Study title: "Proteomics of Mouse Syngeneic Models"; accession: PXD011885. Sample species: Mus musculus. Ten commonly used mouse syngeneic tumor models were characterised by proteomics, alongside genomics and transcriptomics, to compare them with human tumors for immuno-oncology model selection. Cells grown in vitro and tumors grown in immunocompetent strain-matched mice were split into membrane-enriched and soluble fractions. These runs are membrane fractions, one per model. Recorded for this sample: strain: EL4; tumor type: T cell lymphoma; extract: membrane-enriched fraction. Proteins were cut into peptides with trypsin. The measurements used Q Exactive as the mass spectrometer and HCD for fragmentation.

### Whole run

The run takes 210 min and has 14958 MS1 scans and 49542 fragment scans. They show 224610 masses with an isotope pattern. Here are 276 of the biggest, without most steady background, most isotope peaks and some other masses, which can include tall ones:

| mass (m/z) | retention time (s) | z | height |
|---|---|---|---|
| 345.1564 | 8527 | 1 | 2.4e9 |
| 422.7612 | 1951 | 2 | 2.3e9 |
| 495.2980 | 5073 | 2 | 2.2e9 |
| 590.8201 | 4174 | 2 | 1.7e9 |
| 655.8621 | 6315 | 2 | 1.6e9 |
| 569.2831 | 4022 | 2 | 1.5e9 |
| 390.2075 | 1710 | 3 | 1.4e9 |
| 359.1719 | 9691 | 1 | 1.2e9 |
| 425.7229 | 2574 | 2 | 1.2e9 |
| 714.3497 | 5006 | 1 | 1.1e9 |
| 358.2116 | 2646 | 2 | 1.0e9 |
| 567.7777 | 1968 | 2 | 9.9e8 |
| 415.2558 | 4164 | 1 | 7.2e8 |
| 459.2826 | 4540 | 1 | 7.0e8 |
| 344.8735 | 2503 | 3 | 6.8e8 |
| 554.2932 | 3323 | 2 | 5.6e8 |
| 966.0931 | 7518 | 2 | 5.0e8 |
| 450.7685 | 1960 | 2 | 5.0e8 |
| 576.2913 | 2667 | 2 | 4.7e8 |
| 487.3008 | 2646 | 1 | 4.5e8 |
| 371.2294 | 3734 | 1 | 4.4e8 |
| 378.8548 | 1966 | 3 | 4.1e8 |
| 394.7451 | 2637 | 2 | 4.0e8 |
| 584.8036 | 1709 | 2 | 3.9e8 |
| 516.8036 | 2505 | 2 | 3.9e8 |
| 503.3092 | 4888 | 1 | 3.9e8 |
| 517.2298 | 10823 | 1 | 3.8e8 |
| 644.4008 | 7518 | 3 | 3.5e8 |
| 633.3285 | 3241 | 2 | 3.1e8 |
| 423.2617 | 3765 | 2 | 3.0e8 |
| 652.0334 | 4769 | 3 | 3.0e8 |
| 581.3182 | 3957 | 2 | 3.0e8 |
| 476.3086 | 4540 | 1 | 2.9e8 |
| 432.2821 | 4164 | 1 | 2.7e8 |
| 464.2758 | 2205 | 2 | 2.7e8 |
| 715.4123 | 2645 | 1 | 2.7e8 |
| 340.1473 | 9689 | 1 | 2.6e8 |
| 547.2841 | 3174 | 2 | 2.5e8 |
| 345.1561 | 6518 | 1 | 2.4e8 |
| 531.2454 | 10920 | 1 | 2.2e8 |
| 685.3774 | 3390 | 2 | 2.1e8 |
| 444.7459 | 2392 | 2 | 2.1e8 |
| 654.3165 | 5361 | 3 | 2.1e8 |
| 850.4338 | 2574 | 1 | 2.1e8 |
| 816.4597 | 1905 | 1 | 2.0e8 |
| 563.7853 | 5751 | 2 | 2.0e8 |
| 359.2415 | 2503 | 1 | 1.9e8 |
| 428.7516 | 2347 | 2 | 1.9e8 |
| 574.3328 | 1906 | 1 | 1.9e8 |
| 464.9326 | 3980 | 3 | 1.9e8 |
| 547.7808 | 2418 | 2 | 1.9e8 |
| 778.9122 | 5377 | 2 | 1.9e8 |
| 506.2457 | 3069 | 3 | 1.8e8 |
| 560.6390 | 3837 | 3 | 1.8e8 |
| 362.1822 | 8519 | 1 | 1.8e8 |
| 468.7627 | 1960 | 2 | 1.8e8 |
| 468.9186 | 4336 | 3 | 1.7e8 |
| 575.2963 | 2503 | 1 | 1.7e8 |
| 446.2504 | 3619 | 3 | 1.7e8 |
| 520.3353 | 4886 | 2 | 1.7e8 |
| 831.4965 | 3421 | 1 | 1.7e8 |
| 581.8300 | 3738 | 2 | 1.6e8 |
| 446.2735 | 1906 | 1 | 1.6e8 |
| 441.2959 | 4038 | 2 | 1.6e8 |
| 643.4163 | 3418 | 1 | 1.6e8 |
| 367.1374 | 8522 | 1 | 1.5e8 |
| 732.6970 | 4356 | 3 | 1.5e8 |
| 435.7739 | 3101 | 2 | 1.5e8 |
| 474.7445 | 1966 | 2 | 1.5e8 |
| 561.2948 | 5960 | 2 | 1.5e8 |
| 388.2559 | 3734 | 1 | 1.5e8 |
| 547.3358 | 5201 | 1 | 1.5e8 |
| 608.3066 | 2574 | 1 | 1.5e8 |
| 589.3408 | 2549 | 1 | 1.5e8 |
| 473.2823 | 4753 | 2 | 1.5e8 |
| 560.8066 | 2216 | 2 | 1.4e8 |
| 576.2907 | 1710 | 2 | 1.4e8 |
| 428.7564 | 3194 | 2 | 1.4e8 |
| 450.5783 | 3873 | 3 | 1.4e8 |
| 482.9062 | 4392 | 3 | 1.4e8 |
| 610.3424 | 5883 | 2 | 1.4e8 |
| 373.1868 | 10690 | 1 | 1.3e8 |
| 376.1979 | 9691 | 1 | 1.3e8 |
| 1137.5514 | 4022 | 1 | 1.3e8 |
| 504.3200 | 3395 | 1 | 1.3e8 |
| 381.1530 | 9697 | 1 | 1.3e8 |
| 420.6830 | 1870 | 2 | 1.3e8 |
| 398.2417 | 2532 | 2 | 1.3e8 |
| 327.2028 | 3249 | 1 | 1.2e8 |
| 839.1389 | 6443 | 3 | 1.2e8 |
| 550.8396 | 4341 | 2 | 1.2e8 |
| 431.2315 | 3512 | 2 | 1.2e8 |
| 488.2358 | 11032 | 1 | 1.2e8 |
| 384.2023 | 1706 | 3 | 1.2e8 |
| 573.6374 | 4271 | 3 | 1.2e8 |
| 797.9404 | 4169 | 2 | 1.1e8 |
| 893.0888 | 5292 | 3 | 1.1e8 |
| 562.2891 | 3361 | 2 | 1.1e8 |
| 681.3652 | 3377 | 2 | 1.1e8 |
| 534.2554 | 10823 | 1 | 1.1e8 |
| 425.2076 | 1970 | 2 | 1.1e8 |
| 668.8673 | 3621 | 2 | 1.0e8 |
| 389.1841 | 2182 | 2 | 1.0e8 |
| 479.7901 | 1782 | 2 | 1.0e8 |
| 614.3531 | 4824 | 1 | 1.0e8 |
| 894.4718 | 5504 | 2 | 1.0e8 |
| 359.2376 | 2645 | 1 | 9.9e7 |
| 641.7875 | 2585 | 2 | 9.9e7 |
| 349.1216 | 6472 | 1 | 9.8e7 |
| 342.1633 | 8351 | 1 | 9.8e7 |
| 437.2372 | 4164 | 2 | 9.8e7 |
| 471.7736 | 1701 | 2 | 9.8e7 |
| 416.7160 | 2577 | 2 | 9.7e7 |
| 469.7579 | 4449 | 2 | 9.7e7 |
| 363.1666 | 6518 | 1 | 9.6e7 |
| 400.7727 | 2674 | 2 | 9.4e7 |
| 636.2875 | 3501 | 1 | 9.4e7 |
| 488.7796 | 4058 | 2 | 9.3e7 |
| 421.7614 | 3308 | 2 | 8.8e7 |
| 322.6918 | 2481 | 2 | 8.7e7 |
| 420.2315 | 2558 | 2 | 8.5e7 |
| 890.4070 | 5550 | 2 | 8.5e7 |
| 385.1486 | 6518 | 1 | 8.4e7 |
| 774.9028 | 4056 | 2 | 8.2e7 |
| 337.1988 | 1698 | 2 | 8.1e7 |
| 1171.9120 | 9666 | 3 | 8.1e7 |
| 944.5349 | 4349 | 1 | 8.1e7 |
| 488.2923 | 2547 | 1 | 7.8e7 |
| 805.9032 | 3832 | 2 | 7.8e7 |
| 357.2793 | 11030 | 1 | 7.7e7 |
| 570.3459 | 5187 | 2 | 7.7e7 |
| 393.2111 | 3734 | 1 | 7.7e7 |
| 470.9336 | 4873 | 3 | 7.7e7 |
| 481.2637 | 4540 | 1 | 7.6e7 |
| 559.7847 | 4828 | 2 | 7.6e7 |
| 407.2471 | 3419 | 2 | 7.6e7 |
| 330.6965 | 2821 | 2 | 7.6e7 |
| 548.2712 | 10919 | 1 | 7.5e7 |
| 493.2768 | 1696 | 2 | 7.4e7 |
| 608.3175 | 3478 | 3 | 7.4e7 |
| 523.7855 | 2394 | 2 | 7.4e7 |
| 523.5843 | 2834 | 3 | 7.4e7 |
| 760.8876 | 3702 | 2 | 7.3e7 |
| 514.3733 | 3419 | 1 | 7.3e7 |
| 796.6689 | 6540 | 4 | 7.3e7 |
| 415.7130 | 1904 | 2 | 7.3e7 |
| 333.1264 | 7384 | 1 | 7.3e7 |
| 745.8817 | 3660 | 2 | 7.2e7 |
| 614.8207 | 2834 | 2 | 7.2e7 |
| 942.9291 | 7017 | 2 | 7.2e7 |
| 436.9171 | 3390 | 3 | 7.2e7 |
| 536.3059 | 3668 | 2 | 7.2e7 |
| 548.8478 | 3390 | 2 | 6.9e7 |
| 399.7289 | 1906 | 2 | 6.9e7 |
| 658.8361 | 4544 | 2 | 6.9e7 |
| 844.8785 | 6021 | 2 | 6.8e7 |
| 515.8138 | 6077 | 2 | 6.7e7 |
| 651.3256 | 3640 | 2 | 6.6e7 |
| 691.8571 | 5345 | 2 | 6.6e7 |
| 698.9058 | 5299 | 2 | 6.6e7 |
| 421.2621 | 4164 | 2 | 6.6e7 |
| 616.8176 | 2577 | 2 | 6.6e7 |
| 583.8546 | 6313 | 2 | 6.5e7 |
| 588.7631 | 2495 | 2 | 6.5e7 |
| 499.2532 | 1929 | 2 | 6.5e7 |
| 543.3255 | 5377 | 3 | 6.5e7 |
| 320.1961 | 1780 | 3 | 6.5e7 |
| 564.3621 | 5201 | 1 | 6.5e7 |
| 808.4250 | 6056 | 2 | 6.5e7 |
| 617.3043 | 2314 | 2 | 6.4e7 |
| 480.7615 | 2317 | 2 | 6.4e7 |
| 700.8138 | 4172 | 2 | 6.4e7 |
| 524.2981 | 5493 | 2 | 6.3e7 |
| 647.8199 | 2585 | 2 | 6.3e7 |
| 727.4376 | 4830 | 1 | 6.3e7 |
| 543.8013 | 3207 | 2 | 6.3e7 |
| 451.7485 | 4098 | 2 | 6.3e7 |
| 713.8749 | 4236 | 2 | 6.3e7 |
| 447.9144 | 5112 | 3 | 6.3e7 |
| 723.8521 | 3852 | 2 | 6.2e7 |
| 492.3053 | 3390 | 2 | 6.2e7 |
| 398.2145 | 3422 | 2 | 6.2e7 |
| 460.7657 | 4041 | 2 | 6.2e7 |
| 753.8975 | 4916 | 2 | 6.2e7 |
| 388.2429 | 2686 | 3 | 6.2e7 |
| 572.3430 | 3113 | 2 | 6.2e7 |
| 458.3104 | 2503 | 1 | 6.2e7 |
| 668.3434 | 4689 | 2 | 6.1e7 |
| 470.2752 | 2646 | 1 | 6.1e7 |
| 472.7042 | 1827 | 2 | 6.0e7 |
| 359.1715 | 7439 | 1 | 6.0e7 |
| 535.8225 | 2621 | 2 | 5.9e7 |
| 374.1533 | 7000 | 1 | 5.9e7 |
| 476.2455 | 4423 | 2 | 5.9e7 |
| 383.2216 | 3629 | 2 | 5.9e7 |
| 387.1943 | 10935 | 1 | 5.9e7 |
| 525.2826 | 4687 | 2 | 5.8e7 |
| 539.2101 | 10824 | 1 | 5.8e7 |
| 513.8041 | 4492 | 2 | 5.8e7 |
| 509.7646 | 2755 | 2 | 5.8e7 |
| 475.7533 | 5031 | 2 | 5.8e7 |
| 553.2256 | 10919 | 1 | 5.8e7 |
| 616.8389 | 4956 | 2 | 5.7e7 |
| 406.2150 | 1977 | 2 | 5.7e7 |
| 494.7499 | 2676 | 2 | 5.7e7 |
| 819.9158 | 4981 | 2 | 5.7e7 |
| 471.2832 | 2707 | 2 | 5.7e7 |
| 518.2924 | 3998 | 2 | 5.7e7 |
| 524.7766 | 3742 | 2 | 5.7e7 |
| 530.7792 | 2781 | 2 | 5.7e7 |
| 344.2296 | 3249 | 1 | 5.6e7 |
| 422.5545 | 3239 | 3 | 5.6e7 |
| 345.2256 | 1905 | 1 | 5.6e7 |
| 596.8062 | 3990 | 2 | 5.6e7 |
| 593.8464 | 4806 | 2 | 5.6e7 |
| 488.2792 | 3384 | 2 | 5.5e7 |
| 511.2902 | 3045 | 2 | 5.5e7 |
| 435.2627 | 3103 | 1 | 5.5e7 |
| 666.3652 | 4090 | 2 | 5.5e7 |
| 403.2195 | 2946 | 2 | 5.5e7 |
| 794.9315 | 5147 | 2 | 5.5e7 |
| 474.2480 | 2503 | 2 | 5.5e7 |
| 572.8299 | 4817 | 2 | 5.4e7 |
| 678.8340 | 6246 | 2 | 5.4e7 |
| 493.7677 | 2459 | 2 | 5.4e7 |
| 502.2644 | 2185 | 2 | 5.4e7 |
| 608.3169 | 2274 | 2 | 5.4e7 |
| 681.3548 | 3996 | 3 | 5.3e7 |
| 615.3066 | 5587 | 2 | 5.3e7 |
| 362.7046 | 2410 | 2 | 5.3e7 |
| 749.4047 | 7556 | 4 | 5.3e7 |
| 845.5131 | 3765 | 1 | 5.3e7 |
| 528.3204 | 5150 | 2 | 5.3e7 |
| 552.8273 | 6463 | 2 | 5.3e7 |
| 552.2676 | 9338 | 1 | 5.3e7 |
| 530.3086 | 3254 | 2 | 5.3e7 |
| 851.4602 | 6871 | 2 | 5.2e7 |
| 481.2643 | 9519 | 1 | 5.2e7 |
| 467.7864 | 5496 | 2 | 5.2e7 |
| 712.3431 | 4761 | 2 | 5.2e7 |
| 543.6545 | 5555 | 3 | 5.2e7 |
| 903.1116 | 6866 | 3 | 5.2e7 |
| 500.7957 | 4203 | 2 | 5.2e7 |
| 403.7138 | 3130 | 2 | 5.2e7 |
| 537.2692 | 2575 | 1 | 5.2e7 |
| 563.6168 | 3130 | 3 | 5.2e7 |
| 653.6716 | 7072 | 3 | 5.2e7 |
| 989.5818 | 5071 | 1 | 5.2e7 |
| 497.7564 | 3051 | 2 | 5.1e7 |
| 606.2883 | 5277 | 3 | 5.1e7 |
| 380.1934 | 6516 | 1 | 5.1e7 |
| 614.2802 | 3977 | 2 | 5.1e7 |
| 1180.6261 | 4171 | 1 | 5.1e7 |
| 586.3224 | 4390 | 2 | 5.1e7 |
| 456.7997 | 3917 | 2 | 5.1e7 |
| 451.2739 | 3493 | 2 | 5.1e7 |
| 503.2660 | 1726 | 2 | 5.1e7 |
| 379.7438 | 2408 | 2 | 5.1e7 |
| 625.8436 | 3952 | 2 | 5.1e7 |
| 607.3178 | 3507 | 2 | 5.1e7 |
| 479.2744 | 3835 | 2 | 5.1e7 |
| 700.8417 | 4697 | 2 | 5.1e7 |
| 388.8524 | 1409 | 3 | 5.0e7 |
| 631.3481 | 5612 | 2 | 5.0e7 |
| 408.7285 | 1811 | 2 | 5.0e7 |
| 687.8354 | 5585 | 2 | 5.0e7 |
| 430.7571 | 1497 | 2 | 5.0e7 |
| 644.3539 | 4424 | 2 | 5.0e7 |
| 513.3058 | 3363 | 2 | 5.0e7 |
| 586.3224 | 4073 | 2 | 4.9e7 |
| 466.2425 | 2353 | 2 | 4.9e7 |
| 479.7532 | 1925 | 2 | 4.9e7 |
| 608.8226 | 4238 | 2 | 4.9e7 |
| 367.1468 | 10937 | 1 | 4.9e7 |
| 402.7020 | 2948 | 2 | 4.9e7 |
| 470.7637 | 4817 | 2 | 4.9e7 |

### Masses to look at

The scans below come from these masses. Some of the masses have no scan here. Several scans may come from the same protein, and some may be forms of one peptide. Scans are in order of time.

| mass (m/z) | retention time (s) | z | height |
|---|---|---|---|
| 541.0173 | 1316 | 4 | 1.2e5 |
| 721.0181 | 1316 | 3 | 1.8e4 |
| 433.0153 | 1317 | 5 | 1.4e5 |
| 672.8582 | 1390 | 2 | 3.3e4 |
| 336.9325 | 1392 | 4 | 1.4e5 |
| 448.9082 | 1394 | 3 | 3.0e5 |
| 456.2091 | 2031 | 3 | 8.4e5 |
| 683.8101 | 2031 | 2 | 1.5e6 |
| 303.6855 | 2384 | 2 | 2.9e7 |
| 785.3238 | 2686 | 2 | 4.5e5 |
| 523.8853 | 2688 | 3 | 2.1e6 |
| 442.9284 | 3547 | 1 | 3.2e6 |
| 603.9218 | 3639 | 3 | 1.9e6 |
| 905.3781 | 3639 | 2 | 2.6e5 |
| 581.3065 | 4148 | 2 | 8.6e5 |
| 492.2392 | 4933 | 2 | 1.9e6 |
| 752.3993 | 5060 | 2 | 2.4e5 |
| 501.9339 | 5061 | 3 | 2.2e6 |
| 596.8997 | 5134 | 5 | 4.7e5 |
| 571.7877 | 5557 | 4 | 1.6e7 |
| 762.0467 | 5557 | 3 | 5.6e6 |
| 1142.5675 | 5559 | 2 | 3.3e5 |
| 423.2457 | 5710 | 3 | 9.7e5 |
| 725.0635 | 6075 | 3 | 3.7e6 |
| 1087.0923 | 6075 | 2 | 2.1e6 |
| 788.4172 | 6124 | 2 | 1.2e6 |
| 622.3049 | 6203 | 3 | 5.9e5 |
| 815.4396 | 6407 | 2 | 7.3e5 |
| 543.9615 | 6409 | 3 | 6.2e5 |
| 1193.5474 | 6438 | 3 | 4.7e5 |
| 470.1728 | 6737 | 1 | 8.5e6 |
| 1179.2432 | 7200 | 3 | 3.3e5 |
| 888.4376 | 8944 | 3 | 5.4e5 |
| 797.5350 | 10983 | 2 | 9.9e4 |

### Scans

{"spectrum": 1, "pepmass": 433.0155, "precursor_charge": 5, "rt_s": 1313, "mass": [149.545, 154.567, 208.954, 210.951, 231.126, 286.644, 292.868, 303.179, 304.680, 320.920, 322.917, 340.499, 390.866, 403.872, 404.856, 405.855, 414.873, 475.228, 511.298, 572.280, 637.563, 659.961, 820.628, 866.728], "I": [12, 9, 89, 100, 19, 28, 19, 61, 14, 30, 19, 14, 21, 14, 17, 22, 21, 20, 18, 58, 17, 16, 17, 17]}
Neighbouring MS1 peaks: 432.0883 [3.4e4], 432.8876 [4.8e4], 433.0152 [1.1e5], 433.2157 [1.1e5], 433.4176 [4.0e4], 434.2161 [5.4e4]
Explained peaks:
* 286.64 = y5 2+
* 303.18 = y2
* 304.68 = b5 2+
* 475.23 = y4
* 511.30 = b4
* 572.28 = y5
Best candidate: RKPEPQQDEESKHPGDQR
Assignment confidence: highly likely
Protein: Ubiquitin carboxyl-terminal hydrolase 36 (Usp36, B1AQJ2)

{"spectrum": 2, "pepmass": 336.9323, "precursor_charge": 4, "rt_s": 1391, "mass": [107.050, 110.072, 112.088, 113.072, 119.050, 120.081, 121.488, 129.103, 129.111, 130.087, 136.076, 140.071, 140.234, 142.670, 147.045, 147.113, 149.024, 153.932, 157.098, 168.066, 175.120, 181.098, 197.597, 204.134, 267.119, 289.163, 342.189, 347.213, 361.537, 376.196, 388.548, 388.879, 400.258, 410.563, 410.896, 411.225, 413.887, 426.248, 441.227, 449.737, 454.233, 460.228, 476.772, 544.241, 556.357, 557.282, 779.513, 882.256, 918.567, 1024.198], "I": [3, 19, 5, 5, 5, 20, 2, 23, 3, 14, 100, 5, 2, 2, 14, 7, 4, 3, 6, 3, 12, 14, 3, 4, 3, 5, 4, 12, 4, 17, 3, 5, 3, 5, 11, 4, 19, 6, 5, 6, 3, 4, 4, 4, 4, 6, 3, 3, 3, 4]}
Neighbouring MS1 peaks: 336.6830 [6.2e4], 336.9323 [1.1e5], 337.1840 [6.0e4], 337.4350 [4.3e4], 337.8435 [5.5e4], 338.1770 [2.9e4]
Explained peaks:
* 110.07 = H immonium
* 112.09 = R-NH3 immonium
* 129.10 = y1-H2O
* 130.09 = y1-NH3
* 136.08 = Y immonium
* 147.11 = y1
* 157.10 = int VG
* 204.13 = y2
* 347.21 = y6 2+
* 400.26 = y4
* 426.25 = y8 2+
* 476.77 = y9 2+
* 556.36 = y5
Best candidate: YQTTGTHRPVGK
Assignment confidence: almost certain
Protein: RAS protein activator like-3 (Rasal3, Q8C2K5)

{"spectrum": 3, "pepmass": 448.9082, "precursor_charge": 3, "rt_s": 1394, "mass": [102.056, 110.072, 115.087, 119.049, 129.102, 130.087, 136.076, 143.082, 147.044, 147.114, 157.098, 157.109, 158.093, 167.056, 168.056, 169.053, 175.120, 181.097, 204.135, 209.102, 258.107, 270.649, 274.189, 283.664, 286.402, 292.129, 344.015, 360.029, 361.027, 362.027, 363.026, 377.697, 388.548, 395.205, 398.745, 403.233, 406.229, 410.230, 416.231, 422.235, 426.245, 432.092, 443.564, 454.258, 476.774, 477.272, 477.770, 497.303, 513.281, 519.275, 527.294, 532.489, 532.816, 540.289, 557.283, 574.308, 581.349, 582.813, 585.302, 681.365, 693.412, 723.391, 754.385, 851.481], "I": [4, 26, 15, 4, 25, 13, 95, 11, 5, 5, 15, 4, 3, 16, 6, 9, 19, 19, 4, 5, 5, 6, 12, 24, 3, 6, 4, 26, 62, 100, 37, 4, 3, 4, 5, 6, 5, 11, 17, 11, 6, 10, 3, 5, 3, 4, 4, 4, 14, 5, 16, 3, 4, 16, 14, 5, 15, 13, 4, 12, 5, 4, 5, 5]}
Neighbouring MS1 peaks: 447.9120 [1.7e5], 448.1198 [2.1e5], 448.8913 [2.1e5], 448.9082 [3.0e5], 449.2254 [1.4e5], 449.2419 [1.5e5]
Same neutral mass as scan 2, in a different charge state and at about the same time. The peaks in common include scan 2's y1, y2, y8 2+ and y9 2+.
Explained peaks:
* 110.07 = H immonium
* 129.10 = y1-H2O
* 130.09 = y1-NH3
* 136.08 = Y immonium
* 147.11 = y1
* 204.14 = y2
* 292.13 = b2
* 426.25 = y8 2+
* 476.77 = y9 2+
* 477.27 = y9 2+ 13C
* 477.77 = y9 2+ 13C2
* 527.29 = y10 2+
* 582.81 = y11-NH3 2+
* 693.41 = y6
* 851.48 = y8
Best candidate: YQTTGTHRPVGK
Assignment confidence: almost certain
Protein: RAS protein activator like-3 (Rasal3, Q8C2K5)

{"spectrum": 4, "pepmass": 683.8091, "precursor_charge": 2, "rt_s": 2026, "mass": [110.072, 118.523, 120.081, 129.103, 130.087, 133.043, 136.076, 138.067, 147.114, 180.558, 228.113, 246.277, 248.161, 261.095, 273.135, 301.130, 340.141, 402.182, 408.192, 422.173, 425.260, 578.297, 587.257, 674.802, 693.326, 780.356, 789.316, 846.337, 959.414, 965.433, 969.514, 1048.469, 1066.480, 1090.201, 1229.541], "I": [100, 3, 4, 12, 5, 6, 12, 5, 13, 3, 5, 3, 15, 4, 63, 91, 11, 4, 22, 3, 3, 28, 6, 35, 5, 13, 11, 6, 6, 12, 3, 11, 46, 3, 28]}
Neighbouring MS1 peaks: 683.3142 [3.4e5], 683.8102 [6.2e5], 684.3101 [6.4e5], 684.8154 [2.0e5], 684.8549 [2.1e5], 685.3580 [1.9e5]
Explained peaks:
* 110.07 = H immonium
* 129.10 = y1-H2O
* 130.09 = y1-NH3
* 133.04 = C(cam) immonium
* 136.08 = Y immonium
* 147.11 = y1
* 248.16 = y2
* 273.14 = a2
* 301.13 = b2
* 402.18 = b3
* 408.19 = y3
* 578.30 = y5
* 587.26 = b5
* 674.80 = precursor-H2O 2+
* 693.33 = y6
* 780.36 = y7
* 789.32 = b7
* 846.34 = b8
* 959.41 = b9
* 965.43 = y9
* 1048.47 = y10-H2O
* 1066.48 = y10
* 1229.54 = y11
Best candidate: HYTNASDGLC[Carbamidomethyl]TK
Assignment confidence: almost certain
Protein: Proto-oncogene tyrosine-protein kinase LCK (Lck, P06240)

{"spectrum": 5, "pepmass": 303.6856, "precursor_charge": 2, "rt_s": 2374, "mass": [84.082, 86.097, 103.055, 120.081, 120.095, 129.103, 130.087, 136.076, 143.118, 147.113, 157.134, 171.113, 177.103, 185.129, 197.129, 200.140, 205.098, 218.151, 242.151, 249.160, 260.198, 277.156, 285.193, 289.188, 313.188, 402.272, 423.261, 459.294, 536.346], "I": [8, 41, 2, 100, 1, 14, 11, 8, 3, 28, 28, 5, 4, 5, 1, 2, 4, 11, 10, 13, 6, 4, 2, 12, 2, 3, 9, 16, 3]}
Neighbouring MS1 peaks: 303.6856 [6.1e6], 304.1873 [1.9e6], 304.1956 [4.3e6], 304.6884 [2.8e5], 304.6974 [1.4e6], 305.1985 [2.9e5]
Explained peaks: no assignments
Best candidate: not identified

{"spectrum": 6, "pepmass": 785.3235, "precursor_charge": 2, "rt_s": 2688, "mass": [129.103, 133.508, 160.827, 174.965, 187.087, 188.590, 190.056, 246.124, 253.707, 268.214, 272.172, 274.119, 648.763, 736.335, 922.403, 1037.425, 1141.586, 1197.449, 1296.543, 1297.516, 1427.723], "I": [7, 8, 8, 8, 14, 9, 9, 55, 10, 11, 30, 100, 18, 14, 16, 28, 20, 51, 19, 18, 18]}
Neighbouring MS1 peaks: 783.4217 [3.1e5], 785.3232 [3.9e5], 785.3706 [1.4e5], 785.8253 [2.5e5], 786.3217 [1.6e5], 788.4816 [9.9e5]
Explained peaks:
* 129.10 = y1-H2O
* 246.12 = a2
* 274.12 = b2
* 648.76 = y11 2+
* 736.34 = y6
* 922.40 = y8
* 1037.43 = y9
* 1197.45 = y10
* 1296.54 = y11
Best candidate: SWVC[Carbamidomethyl]DGEADC[Carbamidomethyl]KDK
Assignment confidence: highly likely
Protein: Low-density lipoprotein receptor (Ldlr, P35951)

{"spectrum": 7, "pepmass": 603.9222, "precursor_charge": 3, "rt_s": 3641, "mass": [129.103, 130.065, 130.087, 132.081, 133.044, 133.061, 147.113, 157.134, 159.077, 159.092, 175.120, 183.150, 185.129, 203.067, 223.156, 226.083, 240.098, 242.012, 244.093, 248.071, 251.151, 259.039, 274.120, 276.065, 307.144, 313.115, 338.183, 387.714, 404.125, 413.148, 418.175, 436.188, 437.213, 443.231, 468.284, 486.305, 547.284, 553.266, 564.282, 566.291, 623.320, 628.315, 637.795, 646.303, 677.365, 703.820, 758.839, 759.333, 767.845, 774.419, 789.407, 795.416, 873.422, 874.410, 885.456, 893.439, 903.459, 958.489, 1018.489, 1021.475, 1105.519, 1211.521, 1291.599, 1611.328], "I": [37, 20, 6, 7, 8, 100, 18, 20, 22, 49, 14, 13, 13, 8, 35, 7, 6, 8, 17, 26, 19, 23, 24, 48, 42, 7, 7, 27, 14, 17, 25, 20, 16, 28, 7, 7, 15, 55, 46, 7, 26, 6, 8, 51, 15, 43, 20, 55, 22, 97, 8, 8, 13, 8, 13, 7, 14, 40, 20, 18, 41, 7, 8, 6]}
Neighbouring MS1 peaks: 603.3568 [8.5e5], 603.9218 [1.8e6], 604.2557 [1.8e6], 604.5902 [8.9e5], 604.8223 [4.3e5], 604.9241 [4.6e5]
Explained peaks:
* 129.10 = y1-H2O
* 130.09 = y1-NH3
* 133.04 = C(cam) immonium
* 147.11 = y1
* 159.09 = W immonium
* 203.07 = int SD
* 244.09 = int QD
* 248.07 = a2
* 274.12 = int WS
* 276.07 = b2
* 307.14 = y2
* 387.71 = y6 2+
* 404.13 = b3
* 418.18 = y3-H2O
* 436.19 = y3
* 443.23 = y7-H2O 2+
* 468.28 = int EPIK
* 553.27 = y9 2+
* 564.28 = y4
* 628.32 = int PIKEC[Carbamidomethyl]
* 637.80 = y10-NH3 2+
* 646.30 = y10 2+
* 677.37 = y5
* 703.82 = y11 2+
* 758.84 = y12-H2O 2+
* 759.33 = y12-NH3 2+
* 767.85 = y12 2+
* 774.42 = y6
* 885.46 = y7-H2O
* 903.46 = y7
* 1018.49 = y8
* 1105.52 = y9
* 1291.60 = y10
Best candidate: DC[Carbamidomethyl]QDWSDEPIKEC[Carbamidomethyl]K
Assignment confidence: almost certain
Protein: Low-density lipoprotein receptor (Ldlr, P35951)

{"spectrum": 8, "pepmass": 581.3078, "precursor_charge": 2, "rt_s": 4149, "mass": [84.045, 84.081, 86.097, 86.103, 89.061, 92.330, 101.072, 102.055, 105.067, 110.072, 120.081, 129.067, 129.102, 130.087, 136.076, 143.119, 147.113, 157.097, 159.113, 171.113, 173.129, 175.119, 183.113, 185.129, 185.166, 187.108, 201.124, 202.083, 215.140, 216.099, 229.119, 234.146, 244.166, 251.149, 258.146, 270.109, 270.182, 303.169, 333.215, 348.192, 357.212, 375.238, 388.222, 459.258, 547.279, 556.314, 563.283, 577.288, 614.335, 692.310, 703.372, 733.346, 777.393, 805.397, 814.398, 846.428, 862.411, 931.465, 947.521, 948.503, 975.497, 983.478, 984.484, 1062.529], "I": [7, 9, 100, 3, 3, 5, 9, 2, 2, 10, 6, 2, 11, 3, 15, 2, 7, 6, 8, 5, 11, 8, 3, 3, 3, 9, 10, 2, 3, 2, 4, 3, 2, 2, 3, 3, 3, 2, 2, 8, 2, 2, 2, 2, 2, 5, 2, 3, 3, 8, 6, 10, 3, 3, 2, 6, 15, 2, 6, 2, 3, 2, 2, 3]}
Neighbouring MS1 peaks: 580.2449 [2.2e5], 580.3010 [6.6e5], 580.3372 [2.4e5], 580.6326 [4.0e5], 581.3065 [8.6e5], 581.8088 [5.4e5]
Explained peaks:
* 84.05 = E-H2O immonium
* 84.08 = K-NH3 immonium
* 86.10 = L/I immonium
* 102.06 = E immonium
* 129.10 = y1-H2O
* 130.09 = y1-NH3
* 143.12 = int LG-CO
* 147.11 = y1
* 159.11 = a2
* 171.11 = int LG
* 173.13 = int SL-CO
* 183.11 = int SL-H2O
* 187.11 = b2
* 201.12 = int SL
* 229.12 = int LD
* 234.15 = y2
* 258.15 = int SLG
* 333.22 = y3
* 357.21 = b4
* 577.29 = y5
* 692.31 = y6
* 805.40 = y7
* 862.41 = y8
* 975.50 = y9
* 1062.53 = y10
Best candidate: VSLGLDEDVSK
Assignment confidence: almost certain
Protein: 3-hydroxy-3-methylglutaryl-coenzyme A reductase (Hmgcr, Q01237)

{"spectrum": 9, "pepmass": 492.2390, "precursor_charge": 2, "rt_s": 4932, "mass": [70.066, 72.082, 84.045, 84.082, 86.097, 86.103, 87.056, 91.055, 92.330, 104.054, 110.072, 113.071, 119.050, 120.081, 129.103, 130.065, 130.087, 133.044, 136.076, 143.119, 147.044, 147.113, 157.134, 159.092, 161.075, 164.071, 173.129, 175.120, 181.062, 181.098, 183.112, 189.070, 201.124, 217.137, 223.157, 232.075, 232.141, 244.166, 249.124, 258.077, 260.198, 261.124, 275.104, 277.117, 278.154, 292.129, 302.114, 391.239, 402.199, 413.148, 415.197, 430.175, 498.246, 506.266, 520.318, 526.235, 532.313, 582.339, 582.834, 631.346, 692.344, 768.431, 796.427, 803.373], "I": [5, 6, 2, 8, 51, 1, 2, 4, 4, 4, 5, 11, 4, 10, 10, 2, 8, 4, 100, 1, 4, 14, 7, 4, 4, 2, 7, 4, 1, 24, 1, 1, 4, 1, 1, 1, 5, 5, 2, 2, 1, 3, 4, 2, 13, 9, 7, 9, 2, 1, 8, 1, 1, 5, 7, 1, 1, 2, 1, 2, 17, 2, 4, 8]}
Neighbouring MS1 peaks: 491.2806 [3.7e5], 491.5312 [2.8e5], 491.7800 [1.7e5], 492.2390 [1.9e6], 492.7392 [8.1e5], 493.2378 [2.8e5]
Explained peaks:
* 84.05 = Q-NH3 immonium
* 84.08 = K-NH3 immonium
* 86.10 = L/I immonium
* 104.05 = M immonium
* 129.10 = y1-H2O
* 130.09 = y1-NH3
* 136.08 = Y immonium
* 147.11 = y1
* 159.09 = W immonium
* 261.12 = y2-NH3
* 275.10 = b2-NH3
* 278.15 = y2
* 292.13 = b2
* 302.11 = int WD
* 391.24 = y3
* 415.20 = int WDI
* 430.18 = int QWD
* 506.27 = y4
* 692.34 = y5
* 803.37 = y6-NH3
Best candidate: YQWDIMK
Assignment confidence: almost certain
Protein: Leucine--tRNA ligase, cytoplasmic (Lars1, Q8BMJ2)

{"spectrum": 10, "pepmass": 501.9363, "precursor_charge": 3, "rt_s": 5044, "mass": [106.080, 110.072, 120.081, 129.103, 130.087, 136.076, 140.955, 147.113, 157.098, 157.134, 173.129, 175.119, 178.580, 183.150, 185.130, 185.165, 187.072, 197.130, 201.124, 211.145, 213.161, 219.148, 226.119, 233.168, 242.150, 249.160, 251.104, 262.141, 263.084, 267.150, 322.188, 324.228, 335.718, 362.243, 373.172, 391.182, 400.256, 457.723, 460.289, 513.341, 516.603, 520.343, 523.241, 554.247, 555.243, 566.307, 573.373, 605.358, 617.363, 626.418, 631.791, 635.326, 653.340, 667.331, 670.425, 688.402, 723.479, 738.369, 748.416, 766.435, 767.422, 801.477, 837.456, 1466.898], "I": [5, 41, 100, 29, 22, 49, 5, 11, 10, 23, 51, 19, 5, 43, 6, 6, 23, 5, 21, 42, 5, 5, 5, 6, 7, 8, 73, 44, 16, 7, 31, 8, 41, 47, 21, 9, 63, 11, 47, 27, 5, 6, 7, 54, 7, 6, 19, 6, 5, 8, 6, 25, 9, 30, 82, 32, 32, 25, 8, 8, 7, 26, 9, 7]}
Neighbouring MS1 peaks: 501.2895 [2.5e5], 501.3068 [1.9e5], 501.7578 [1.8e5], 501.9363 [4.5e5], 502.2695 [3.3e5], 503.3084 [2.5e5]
Explained peaks:
* 110.07 = H immonium
* 120.08 = F immonium
* 129.10 = y1-H2O
* 130.09 = y1-NH3
* 136.08 = Y immonium
* 147.11 = y1
* 157.13 = a2
* 185.13 = b2
* 262.14 = y2
* 322.19 = b3
* 373.17 = y3-H2O
* 391.18 = y3
* 554.25 = y4
* 566.31 = b5
* 635.33 = b6-H2O
* 653.34 = b6
* 667.33 = y5
* 738.37 = y6
* 748.42 = b7-H2O
* 766.44 = b7
* 837.46 = b8
Best candidate: LAHPFSLAIYEDK
Assignment confidence: almost certain
Protein: Low-density lipoprotein receptor (Ldlr, P35951)

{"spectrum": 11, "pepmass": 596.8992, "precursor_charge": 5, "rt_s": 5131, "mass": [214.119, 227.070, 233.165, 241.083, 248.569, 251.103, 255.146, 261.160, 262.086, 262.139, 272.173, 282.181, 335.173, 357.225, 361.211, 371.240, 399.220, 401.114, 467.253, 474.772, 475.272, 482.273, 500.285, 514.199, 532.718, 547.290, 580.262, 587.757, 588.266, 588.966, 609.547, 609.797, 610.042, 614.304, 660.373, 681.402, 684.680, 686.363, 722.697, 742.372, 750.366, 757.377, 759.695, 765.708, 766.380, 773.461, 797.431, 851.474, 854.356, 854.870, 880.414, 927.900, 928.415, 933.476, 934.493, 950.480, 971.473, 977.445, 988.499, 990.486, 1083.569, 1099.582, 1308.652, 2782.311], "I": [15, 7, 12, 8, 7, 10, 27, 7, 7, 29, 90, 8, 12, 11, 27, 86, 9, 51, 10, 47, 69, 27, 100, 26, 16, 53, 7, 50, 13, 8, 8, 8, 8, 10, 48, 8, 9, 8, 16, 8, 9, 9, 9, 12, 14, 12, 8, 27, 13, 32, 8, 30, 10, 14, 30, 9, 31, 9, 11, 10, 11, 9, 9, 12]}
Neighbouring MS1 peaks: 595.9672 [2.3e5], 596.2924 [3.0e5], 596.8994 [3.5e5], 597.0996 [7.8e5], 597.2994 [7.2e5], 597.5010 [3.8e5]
Explained peaks:
* 255.15 = y2-NH3
* 272.17 = y2
* 335.17 = y5-NH3 2+
* 357.23 = b3
* 371.24 = y3
* 482.27 = y4-H2O
* 500.29 = y4
* 614.30 = b5
* 686.36 = y5
* 722.70 = b17 3+
* 742.37 = b6
* 765.71 = b18 3+
* 971.47 = b8
* 1099.58 = b9
Best candidate: LSRPC[Carbamidomethyl]QTQKPQKPWWEDEWEVPR
Assignment confidence: highly likely
Protein: Proto-oncogene tyrosine-protein kinase LCK (Lck, P06240)

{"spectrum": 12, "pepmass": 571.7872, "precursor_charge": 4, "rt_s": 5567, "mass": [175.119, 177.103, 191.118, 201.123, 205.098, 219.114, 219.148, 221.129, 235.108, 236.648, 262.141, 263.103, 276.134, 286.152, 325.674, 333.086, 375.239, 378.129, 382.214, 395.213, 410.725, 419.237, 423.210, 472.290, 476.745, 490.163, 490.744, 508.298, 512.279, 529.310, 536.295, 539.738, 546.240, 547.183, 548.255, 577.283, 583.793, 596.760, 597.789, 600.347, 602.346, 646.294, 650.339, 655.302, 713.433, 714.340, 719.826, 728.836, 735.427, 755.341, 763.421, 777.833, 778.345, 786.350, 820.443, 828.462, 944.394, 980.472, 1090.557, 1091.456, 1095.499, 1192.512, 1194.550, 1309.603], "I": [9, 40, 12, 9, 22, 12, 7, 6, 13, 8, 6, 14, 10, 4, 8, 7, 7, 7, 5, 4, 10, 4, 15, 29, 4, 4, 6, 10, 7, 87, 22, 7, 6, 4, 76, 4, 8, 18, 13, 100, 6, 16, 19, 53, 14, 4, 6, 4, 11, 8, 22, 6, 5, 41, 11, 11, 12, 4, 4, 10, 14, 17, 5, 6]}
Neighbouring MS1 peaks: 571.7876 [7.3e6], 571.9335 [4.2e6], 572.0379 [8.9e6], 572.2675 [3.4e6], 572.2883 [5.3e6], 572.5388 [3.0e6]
Explained peaks:
* 175.12 = y1
* 201.12 = int SI
* 235.11 = int DF-CO
* 236.65 = y4 2+
* 263.10 = int DF
* 286.15 = b2
* 325.67 = b5 2+
* 333.09 = int GC[Carbamidomethyl]D
* 375.24 = y3
* 378.13 = int DFD
* 382.21 = b6 2+
* 395.21 = a3
* 410.73 = b7 2+
* 423.21 = b3
* 472.29 = y4
* 490.16 = int C[Carbamidomethyl]DVD
* 490.74 = b8 2+
* 508.30 = a4
* 512.28 = y5-NH3
* 529.31 = y5
* 536.30 = b4
* 539.74 = b9-NH3 2+
* 548.26 = b9 2+
* 597.79 = b10 2+
* 600.35 = y6
* 646.29 = b11-H2O 2+
* 650.34 = b5
* 655.30 = b11 2+
* 713.43 = y7
* 719.83 = b12-H2O 2+
* 728.84 = b12 2+
* 735.43 = a6
* 763.42 = b6
* 777.83 = b13-NH3 2+
* 786.35 = b13 2+
* 820.44 = b7
* 828.46 = y8
* 980.47 = b8
* 1090.56 = y10
* 1095.50 = b9
* 1309.60 = b11
Best candidate: REHINLGC[Carbamidomethyl]DVDFDIAGPSIR
Assignment confidence: almost certain
Protein: Non-selective voltage-gated ion channel VDAC1 (Vdac1, Q60932)
Probably co-isolated: GFAFVTFDDHDTVDK, 3+, precursor 571.93. Ions: b2 205.10, y2 262.14, b3 276.13, y5 577.28, y6 714.34, y8 944.39, y10 1192.51

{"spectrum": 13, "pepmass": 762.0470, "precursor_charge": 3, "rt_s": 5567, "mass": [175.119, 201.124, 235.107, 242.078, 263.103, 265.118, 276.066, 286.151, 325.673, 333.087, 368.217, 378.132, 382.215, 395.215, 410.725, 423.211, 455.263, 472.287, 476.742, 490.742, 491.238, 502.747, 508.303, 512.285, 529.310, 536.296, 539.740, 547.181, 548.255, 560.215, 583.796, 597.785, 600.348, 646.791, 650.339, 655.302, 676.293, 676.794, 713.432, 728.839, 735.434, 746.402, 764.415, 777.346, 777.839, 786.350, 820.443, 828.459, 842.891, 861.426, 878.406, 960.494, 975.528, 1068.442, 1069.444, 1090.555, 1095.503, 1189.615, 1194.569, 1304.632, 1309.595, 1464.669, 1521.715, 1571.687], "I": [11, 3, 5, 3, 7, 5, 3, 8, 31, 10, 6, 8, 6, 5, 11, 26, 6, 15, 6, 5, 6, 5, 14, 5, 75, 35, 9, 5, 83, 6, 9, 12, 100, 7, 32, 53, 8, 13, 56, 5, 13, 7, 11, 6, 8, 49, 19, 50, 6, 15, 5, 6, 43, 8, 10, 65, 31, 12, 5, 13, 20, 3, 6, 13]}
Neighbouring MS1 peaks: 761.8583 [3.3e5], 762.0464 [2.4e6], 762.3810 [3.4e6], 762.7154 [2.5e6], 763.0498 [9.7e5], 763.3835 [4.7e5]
The same neutral mass as scan 12, in a different charge state and at about the same time. The peaks in common include scan 12's b13 2+, y1, y4, y5, y6, y7, y8 and y10.
Explained peaks:
* 175.12 = y1
* 201.12 = int SI
* 235.11 = int DF-CO
* 263.10 = int DF
* 276.07 = int C[Carbamidomethyl]D
* 286.15 = b2
* 325.67 = b5 2+
* 333.09 = int GC[Carbamidomethyl]D
* 378.13 = int DFD
* 382.22 = b6 2+
* 395.22 = a3
* 410.73 = b7 2+
* 423.21 = b3
* 455.26 = y4-NH3
* 472.29 = y4
* 490.74 = b8 2+
* 508.30 = a4
* 512.29 = y5-NH3
* 529.31 = y5
* 536.30 = b4
* 539.74 = b9-NH3 2+
* 548.26 = b9 2+
* 597.79 = b10 2+
* 600.35 = y6
* 646.79 = b11-NH3 2+
* 650.34 = b5
* 655.30 = b11 2+
* 713.43 = y7
* 728.84 = b12 2+
* 746.40 = b6-NH3
* 777.35 = b13-H2O 2+
* 777.84 = b13-NH3 2+
* 786.35 = b13 2+
* 820.44 = b7
* 828.46 = y8
* 842.89 = b14 2+
* 878.41 = b15 2+
* 975.53 = y9
* 1090.56 = y10
* 1095.50 = b9
* 1189.62 = y11
* 1194.57 = b10
* 1309.60 = b11
* 1464.67 = y13
* 1521.72 = y14
* 1571.69 = b13
Best candidate: REHINLGC[Carbamidomethyl]DVDFDIAGPSIR
Assignment confidence: almost certain
Protein: Non-selective voltage-gated ion channel VDAC1 (Vdac1, Q60932)

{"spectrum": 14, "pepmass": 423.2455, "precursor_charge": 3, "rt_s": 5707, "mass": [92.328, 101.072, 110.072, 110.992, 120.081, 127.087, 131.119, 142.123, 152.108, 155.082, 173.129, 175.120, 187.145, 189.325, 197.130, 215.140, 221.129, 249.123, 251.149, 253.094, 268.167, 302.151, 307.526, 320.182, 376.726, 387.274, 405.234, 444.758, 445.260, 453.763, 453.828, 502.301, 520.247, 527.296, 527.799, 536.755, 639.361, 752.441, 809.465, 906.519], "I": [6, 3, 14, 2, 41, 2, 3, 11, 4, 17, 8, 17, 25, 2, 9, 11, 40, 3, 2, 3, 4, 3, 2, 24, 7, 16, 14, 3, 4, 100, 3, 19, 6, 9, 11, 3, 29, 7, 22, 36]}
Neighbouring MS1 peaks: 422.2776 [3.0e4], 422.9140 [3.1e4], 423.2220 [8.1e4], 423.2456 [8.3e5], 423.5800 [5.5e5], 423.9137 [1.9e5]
Explained peaks:
* 110.07 = H immonium
* 120.08 = F immonium
* 127.09 = int PG-CO
* 155.08 = int PG
* 175.12 = y1
* 187.15 = a2
* 197.13 = b2-H2O
* 215.14 = b2
* 221.13 = int TF-CO
* 249.12 = int TF
* 251.15 = int LH
* 253.09 = int HD
* 268.17 = int PGL
* 302.15 = int FPG
* 320.18 = y5 2+
* 376.73 = y6 2+
* 387.27 = y3
* 405.23 = y7 2+
* 444.76 = y8-H2O 2+
* 445.26 = y8-H2O 2+ 13C
* 453.76 = y8 2+
* 502.30 = y4
* 527.30 = y9 2+
* 527.80 = y9 2+ 13C
* 639.36 = y5
* 752.44 = y6
* 809.47 = y7
* 906.52 = y8
Best candidate: ITFPGLHDLVR
Assignment confidence: almost certain
Protein: Proto-oncogene tyrosine-protein kinase LCK (Lck, P06240)

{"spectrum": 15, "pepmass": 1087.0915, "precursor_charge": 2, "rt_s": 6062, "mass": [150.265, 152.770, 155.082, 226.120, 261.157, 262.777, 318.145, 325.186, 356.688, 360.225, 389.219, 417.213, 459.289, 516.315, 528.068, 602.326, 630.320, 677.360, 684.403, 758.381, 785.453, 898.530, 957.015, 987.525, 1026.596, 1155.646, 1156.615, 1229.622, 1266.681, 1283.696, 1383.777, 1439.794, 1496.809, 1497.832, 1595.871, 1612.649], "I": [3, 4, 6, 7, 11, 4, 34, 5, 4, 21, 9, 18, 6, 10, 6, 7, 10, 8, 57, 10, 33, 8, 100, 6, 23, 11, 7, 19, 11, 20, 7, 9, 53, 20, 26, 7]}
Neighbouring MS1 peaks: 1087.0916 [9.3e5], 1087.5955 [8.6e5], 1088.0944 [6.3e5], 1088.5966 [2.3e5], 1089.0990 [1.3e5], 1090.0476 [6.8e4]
Explained peaks:
* 155.08 = int PG
* 226.12 = int PAG
* 261.16 = b2
* 318.15 = int PGY
* 325.19 = int PAGV
* 360.23 = y3
* 417.21 = int PGYV
* 459.29 = y4
* 516.32 = y5
* 677.36 = b6
* 684.40 = y7
* 785.45 = y8
* 898.53 = y9
* 957.02 = y20 2+
* 1026.60 = y11
* 1155.65 = y12
* 1266.68 = y13-NH3
* 1283.70 = y13
* 1439.79 = y15
* 1496.81 = y16
* 1595.87 = y17
Best candidate: FLPGYVGGVQEGAITPAGVVNK
Assignment confidence: almost certain
Protein: 7-dehydrocholesterol reductase (Dhcr7, O88455)

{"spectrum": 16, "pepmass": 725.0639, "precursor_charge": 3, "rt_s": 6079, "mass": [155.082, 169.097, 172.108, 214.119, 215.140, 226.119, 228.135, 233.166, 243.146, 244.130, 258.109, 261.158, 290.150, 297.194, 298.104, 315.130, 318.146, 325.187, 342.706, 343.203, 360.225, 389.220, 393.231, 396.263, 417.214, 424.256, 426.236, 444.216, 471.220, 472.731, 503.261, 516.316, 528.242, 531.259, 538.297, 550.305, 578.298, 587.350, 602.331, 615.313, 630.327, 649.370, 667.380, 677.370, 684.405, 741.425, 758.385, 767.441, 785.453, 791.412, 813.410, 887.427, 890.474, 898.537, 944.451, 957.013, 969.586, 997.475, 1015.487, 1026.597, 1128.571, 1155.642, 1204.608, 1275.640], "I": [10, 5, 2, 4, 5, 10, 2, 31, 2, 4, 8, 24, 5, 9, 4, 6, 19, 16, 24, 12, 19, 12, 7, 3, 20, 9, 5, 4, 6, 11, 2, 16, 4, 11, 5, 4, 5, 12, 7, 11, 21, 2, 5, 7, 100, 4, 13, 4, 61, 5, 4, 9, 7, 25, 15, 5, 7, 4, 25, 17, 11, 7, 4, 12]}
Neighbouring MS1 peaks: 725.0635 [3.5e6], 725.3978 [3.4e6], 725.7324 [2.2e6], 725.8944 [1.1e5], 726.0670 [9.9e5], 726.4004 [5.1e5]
Same neutral mass as scan 15, in a different charge state and at about the same time. Recurring here: that scan's y3, y5, y7, y8, y9, y11, y12 and y20 2+.
Explained peaks:
* 155.08 = int PG
* 169.10 = int PA
* 214.12 = int VN
* 215.14 = int IT
* 226.12 = int PAG
* 228.14 = int VQ
* 233.17 = a2
* 243.15 = y2-H2O
* 244.13 = y2-NH3
* 258.11 = int QE
* 261.16 = b2
* 315.13 = int QEG
* 318.15 = int PGY
* 325.19 = int PAGV
* 342.71 = y7 2+
* 360.23 = y3
* 393.23 = y8 2+
* 417.21 = int PGYV
* 424.26 = int PAGVV
* 516.32 = y5
* 531.26 = int PGYVGG
* 538.30 = int PAGVVN
* 550.31 = a5
* 578.30 = b5
* 587.35 = y6
* 649.37 = a6
* 667.38 = y7-NH3
* 677.37 = b6
* 684.41 = y7
* 767.44 = y8-H2O
* 785.45 = y8
* 791.41 = b8
* 890.47 = b9
* 898.54 = y9
* 957.01 = y20 2+
* 1026.60 = y11
* 1155.64 = y12
* 1204.61 = b12
* 1275.64 = b13
Best candidate: FLPGYVGGVQEGAITPAGVVNK
Assignment confidence: almost certain
Protein: 7-dehydrocholesterol reductase (Dhcr7, O88455)

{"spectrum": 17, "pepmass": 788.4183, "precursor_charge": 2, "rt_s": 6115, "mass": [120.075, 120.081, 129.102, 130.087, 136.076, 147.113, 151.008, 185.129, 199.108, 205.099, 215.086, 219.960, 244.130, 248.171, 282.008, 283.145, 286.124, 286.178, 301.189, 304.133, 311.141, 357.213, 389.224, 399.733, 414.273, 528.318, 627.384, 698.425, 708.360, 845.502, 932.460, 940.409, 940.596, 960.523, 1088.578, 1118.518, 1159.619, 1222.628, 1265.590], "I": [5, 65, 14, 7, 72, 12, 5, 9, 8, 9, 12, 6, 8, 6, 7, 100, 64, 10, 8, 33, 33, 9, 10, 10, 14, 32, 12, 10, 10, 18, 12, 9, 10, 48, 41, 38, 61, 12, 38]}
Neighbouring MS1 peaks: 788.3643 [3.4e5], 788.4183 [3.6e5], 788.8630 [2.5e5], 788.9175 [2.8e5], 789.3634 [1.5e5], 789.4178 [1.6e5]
Explained peaks:
* 120.08 = F immonium
* 129.10 = y1-H2O
* 130.09 = y1-NH3
* 147.11 = y1
* 185.13 = int AL
* 205.10 = a2
* 215.09 = b2-H2O
* 286.12 = b3-H2O
* 286.18 = int TAL
* 301.19 = y3
* 304.13 = b3
* 357.21 = int TALA
* 414.27 = y4
* 528.32 = y5
* 627.38 = y6
* 698.43 = y7
* 845.50 = y8
* 960.52 = y9
* 1088.58 = y10
* 1159.62 = y11
Best candidate: MTALAQDFAVNLGPK
Assignment confidence: almost certain
Protein: Carnitine O-palmitoyltransferase 1, liver isoform (Cpt1a, P97742)

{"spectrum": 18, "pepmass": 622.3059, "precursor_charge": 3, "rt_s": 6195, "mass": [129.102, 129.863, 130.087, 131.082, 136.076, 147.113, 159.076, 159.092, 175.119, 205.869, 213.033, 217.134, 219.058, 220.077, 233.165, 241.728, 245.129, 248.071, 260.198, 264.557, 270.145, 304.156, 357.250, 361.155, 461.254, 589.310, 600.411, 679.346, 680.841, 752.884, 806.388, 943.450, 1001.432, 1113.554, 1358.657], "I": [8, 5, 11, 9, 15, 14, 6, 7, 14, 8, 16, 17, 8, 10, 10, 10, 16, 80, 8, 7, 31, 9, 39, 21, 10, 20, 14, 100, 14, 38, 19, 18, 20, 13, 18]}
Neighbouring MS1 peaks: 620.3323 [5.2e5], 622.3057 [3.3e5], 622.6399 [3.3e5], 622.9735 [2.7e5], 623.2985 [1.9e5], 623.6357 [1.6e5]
Explained peaks:
* 129.10 = y1-H2O
* 130.09 = y1-NH3
* 131.08 = int TG-CO
* 147.11 = y1
* 159.08 = int TG
* 217.13 = int FP-CO
* 220.08 = a2
* 245.13 = int FP
* 248.07 = b2
* 260.20 = y2
* 357.25 = y3
* 361.16 = b3
* 679.35 = y12 2+
* 752.88 = y13 2+
* 806.39 = y7
* 943.45 = y8
* 1113.55 = y10
Best candidate: SC[Carbamidomethyl]LFPFGLHC[Carbamidomethyl]TGMPIK
Assignment confidence: almost certain
Protein: Leucine--tRNA ligase, cytoplasmic (Lars1, Q8BMJ2)

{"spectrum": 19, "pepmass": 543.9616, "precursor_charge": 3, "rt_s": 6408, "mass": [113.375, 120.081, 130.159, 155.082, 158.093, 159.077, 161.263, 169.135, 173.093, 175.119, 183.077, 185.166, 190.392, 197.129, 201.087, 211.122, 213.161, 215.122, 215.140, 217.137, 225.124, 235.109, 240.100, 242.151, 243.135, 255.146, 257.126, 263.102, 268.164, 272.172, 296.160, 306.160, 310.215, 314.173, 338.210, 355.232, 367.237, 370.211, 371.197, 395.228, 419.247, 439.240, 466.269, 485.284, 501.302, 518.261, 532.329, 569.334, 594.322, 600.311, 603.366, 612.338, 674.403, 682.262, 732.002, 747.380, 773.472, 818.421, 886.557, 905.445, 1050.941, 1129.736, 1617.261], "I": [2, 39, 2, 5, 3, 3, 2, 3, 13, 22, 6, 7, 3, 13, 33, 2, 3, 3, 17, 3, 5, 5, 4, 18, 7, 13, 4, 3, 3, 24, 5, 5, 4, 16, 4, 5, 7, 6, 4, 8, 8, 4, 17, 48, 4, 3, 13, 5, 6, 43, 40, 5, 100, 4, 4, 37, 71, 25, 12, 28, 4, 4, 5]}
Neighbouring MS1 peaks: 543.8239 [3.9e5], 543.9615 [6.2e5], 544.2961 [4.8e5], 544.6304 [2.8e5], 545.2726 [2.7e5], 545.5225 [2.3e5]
Explained peaks:
* 120.08 = F immonium
* 158.09 = y1-NH3
* 159.08 = int SA
* 169.14 = int VP-CO
* 175.12 = y1
* 197.13 = int VP
* 215.14 = a2
* 225.12 = b2-H2O
* 235.11 = int FD-CO
* 242.15 = int LQ
* 243.14 = b2
* 255.15 = y2-NH3
* 257.13 = int QQ
* 263.10 = int FD
* 272.17 = y2
* 338.21 = b3-H2O
* 355.23 = int LLQ
* 370.21 = int LQQ
* 466.27 = b4-H2O
* 485.28 = y4
* 594.32 = b5-H2O
* 600.31 = y5
* 612.34 = b5
* 747.38 = y6
* 818.42 = y7
* 905.45 = y8
Best candidate: ELLQQISAFDNVPR
Assignment confidence: almost certain
Protein: Cell growth-regulating nucleolar protein (Lyar, Q08288)

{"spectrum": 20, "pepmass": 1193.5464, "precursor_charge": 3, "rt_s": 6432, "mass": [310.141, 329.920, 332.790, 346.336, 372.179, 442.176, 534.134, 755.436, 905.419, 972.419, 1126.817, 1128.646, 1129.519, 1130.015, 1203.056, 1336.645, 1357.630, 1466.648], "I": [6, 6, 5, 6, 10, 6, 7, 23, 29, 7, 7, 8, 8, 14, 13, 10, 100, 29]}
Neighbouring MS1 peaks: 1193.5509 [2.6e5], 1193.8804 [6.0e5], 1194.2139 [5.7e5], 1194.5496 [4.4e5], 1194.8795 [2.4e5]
Explained peaks:
* 310.14 = int PPD
* 372.18 = b3
* 755.44 = y7
* 1128.65 = y11
* 1129.52 = y20 2+
* 1130.02 = y20 2+ 13C
* 1203.06 = y21 2+
* 1357.63 = y24 2+
Best candidate: EIELYGC[Carbamidomethyl]PPDFPEEEEEEEESSAKPGDIVVR
Assignment confidence: about even
Protein: Leucine--tRNA ligase, cytoplasmic (Lars1, Q8BMJ2), if the peptide is right

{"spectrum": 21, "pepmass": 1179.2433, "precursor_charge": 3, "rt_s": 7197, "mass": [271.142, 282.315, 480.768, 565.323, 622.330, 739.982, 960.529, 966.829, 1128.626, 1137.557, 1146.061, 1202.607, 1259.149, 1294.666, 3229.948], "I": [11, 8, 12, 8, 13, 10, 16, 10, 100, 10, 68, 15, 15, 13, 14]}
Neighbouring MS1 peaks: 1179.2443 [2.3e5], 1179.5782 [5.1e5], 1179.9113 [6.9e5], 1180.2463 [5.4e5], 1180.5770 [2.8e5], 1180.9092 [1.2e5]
Explained peaks:
* 271.14 = b3
* 480.77 = y9 2+
* 622.33 = y6
* 960.53 = y9
* 1128.63 = y11
* 1137.56 = y21-NH3 2+
* 1146.06 = y21 2+
* 1202.61 = y22 2+
* 1259.15 = y23 2+
* 1294.67 = y24 2+
Best candidate: GVNWC[Carbamidomethyl]ETTALLPNGGC[Carbamidomethyl]QYLC[Carbamidomethyl]LPAPQIGPHSPK
Assignment confidence: highly likely
Protein: Low-density lipoprotein receptor (Ldlr, P35951)

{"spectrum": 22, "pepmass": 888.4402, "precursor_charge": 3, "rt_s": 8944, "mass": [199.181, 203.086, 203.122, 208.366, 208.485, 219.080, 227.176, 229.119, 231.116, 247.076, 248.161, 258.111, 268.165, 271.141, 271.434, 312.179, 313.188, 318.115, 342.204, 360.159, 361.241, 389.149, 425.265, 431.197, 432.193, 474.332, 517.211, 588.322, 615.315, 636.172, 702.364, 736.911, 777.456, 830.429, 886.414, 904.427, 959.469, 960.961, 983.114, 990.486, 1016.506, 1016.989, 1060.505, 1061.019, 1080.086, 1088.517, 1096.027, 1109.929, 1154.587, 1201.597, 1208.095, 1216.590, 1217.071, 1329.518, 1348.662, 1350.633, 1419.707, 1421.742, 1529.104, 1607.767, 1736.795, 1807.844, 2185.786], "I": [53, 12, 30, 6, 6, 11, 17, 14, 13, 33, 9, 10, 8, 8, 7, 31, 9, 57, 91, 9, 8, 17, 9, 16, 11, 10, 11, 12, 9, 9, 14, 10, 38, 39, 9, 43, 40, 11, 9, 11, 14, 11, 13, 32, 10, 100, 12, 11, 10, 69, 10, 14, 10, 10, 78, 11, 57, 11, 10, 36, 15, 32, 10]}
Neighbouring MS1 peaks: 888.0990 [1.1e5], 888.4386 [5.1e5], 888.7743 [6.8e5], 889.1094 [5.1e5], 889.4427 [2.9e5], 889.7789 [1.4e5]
Explained peaks:
* 199.18 = a2
* 203.09 = int MA
* 219.08 = int DM-CO
* 227.18 = b2
* 229.12 = int LD
* 247.08 = int DM
* 258.11 = int EQ
* 271.14 = int AAQ
* 312.18 = y2
* 313.19 = int AQI
* 342.20 = b3
* 360.16 = int LDM
* 389.15 = int DMAA
* 425.27 = y3
* 431.20 = int LDMA
* 588.32 = y4
* 615.32 = b6
* 702.36 = y5
* 830.43 = y6
* 904.43 = y15 2+
* 959.47 = y7
* 960.96 = y16 2+
* 1060.51 = y18 2+
* 1088.52 = y8
* 1096.03 = y19 2+
* 1201.60 = y9
* 1348.66 = y10
* 1419.71 = y11
* 1607.77 = y13
* 1736.80 = y14
* 1807.84 = y15
Best candidate: LLDMAAQIAEGMAFIEEQNYIHR
Assignment confidence: almost certain
Protein: Proto-oncogene tyrosine-protein kinase LCK (Lck, P06240)

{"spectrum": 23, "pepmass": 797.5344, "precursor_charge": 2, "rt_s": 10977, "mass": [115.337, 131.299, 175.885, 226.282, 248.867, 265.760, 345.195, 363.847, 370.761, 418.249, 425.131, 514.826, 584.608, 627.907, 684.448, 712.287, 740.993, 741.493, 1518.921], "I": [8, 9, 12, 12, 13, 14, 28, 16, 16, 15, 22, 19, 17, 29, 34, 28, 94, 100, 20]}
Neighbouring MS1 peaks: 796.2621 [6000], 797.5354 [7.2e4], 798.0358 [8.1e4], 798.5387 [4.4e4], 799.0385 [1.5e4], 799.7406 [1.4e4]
Explained peaks: no assignments
Best candidate: no confident match

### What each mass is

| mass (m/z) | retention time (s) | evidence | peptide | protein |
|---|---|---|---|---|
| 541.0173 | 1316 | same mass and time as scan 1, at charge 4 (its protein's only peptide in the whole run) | RKPEPQQDEESKHPGDQR | Usp36 (rests on one peptide) |
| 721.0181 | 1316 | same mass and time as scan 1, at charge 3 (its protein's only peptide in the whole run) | RKPEPQQDEESKHPGDQR | Usp36 (rests on one peptide) |
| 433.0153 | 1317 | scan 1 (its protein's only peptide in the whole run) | RKPEPQQDEESKHPGDQR | Usp36 (rests on one peptide) |
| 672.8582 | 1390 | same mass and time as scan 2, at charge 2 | YQTTGTHRPVGK | Rasal3 |
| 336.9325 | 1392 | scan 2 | YQTTGTHRPVGK | Rasal3 |
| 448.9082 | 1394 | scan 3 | YQTTGTHRPVGK | Rasal3 |
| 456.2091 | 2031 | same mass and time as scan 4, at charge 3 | HYTNASDGLC[Carbamidomethyl]TK | Lck |
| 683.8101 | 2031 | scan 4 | HYTNASDGLC[Carbamidomethyl]TK | Lck |
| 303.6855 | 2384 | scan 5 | unassigned | - |
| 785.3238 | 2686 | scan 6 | SWVC[Carbamidomethyl]DGEADC[Carbamidomethyl]KDK | Ldlr |
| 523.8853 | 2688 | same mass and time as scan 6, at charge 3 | SWVC[Carbamidomethyl]DGEADC[Carbamidomethyl]KDK | Ldlr |
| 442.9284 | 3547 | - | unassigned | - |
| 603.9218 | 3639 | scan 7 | DC[Carbamidomethyl]QDWSDEPIKEC[Carbamidomethyl]K | Ldlr |
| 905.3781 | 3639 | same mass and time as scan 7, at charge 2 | DC[Carbamidomethyl]QDWSDEPIKEC[Carbamidomethyl]K | Ldlr |
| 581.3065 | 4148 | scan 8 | VSLGLDEDVSK | Hmgcr |
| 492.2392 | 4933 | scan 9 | YQWDIMK | Lars1 |
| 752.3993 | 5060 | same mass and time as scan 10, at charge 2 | LAHPFSLAIYEDK | Ldlr |
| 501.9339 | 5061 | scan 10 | LAHPFSLAIYEDK | Ldlr |
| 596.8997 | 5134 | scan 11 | LSRPC[Carbamidomethyl]QTQKPQKPWWEDEWEVPR | Lck |
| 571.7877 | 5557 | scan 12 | REHINLGC[Carbamidomethyl]DVDFDIAGPSIR | Vdac1 |
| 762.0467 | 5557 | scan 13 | REHINLGC[Carbamidomethyl]DVDFDIAGPSIR | Vdac1 |
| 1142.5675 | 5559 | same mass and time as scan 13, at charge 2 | REHINLGC[Carbamidomethyl]DVDFDIAGPSIR | Vdac1 |
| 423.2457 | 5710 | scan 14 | ITFPGLHDLVR | Lck |
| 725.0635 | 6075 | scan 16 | FLPGYVGGVQEGAITPAGVVNK | Dhcr7 |
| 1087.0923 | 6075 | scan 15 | FLPGYVGGVQEGAITPAGVVNK | Dhcr7 |
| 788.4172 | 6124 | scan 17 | MTALAQDFAVNLGPK | Cpt1a |
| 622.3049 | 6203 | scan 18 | SC[Carbamidomethyl]LFPFGLHC[Carbamidomethyl]TGMPIK | Lars1 |
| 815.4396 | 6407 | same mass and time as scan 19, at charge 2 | ELLQQISAFDNVPR | Lyar |
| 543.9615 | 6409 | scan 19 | ELLQQISAFDNVPR | Lyar |
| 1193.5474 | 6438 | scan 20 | EIELYGC[Carbamidomethyl]PPDFPEEEEEEEESSAKPGDIVVR (uncertain) | Lars1, if the peptide is right |
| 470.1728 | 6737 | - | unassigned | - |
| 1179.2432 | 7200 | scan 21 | GVNWC[Carbamidomethyl]ETTALLPNGGC[Carbamidomethyl]QYLC[Carbamidomethyl]LPAPQIGPHSPK | Ldlr |
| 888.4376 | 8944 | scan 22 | LLDMAAQIAEGMAFIEEQNYIHR | Lck |
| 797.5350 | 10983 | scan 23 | unassigned | - |

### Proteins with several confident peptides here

- Scans 4, 11, 14 and 22: 4 peptides of Proto-oncogene tyrosine-protein kinase LCK (Lck, P06240). These scans cover residues 197-242 and 341-363 of its 509 residues.
- Scans 6, 7, 10 and 21: 4 peptides of Low-density lipoprotein receptor (Ldlr, P35951). These scans cover residues 214-226, 302-315, 605-617 and 663-694 of its 862 residues.
- Scans 9 and 18: 2 peptides of Leucine--tRNA ligase, cytoplasmic (Lars1, Q8BMJ2). These scans cover residues 85-100 and 158-164 of its 1178 residues. Scan 20 may belong here too.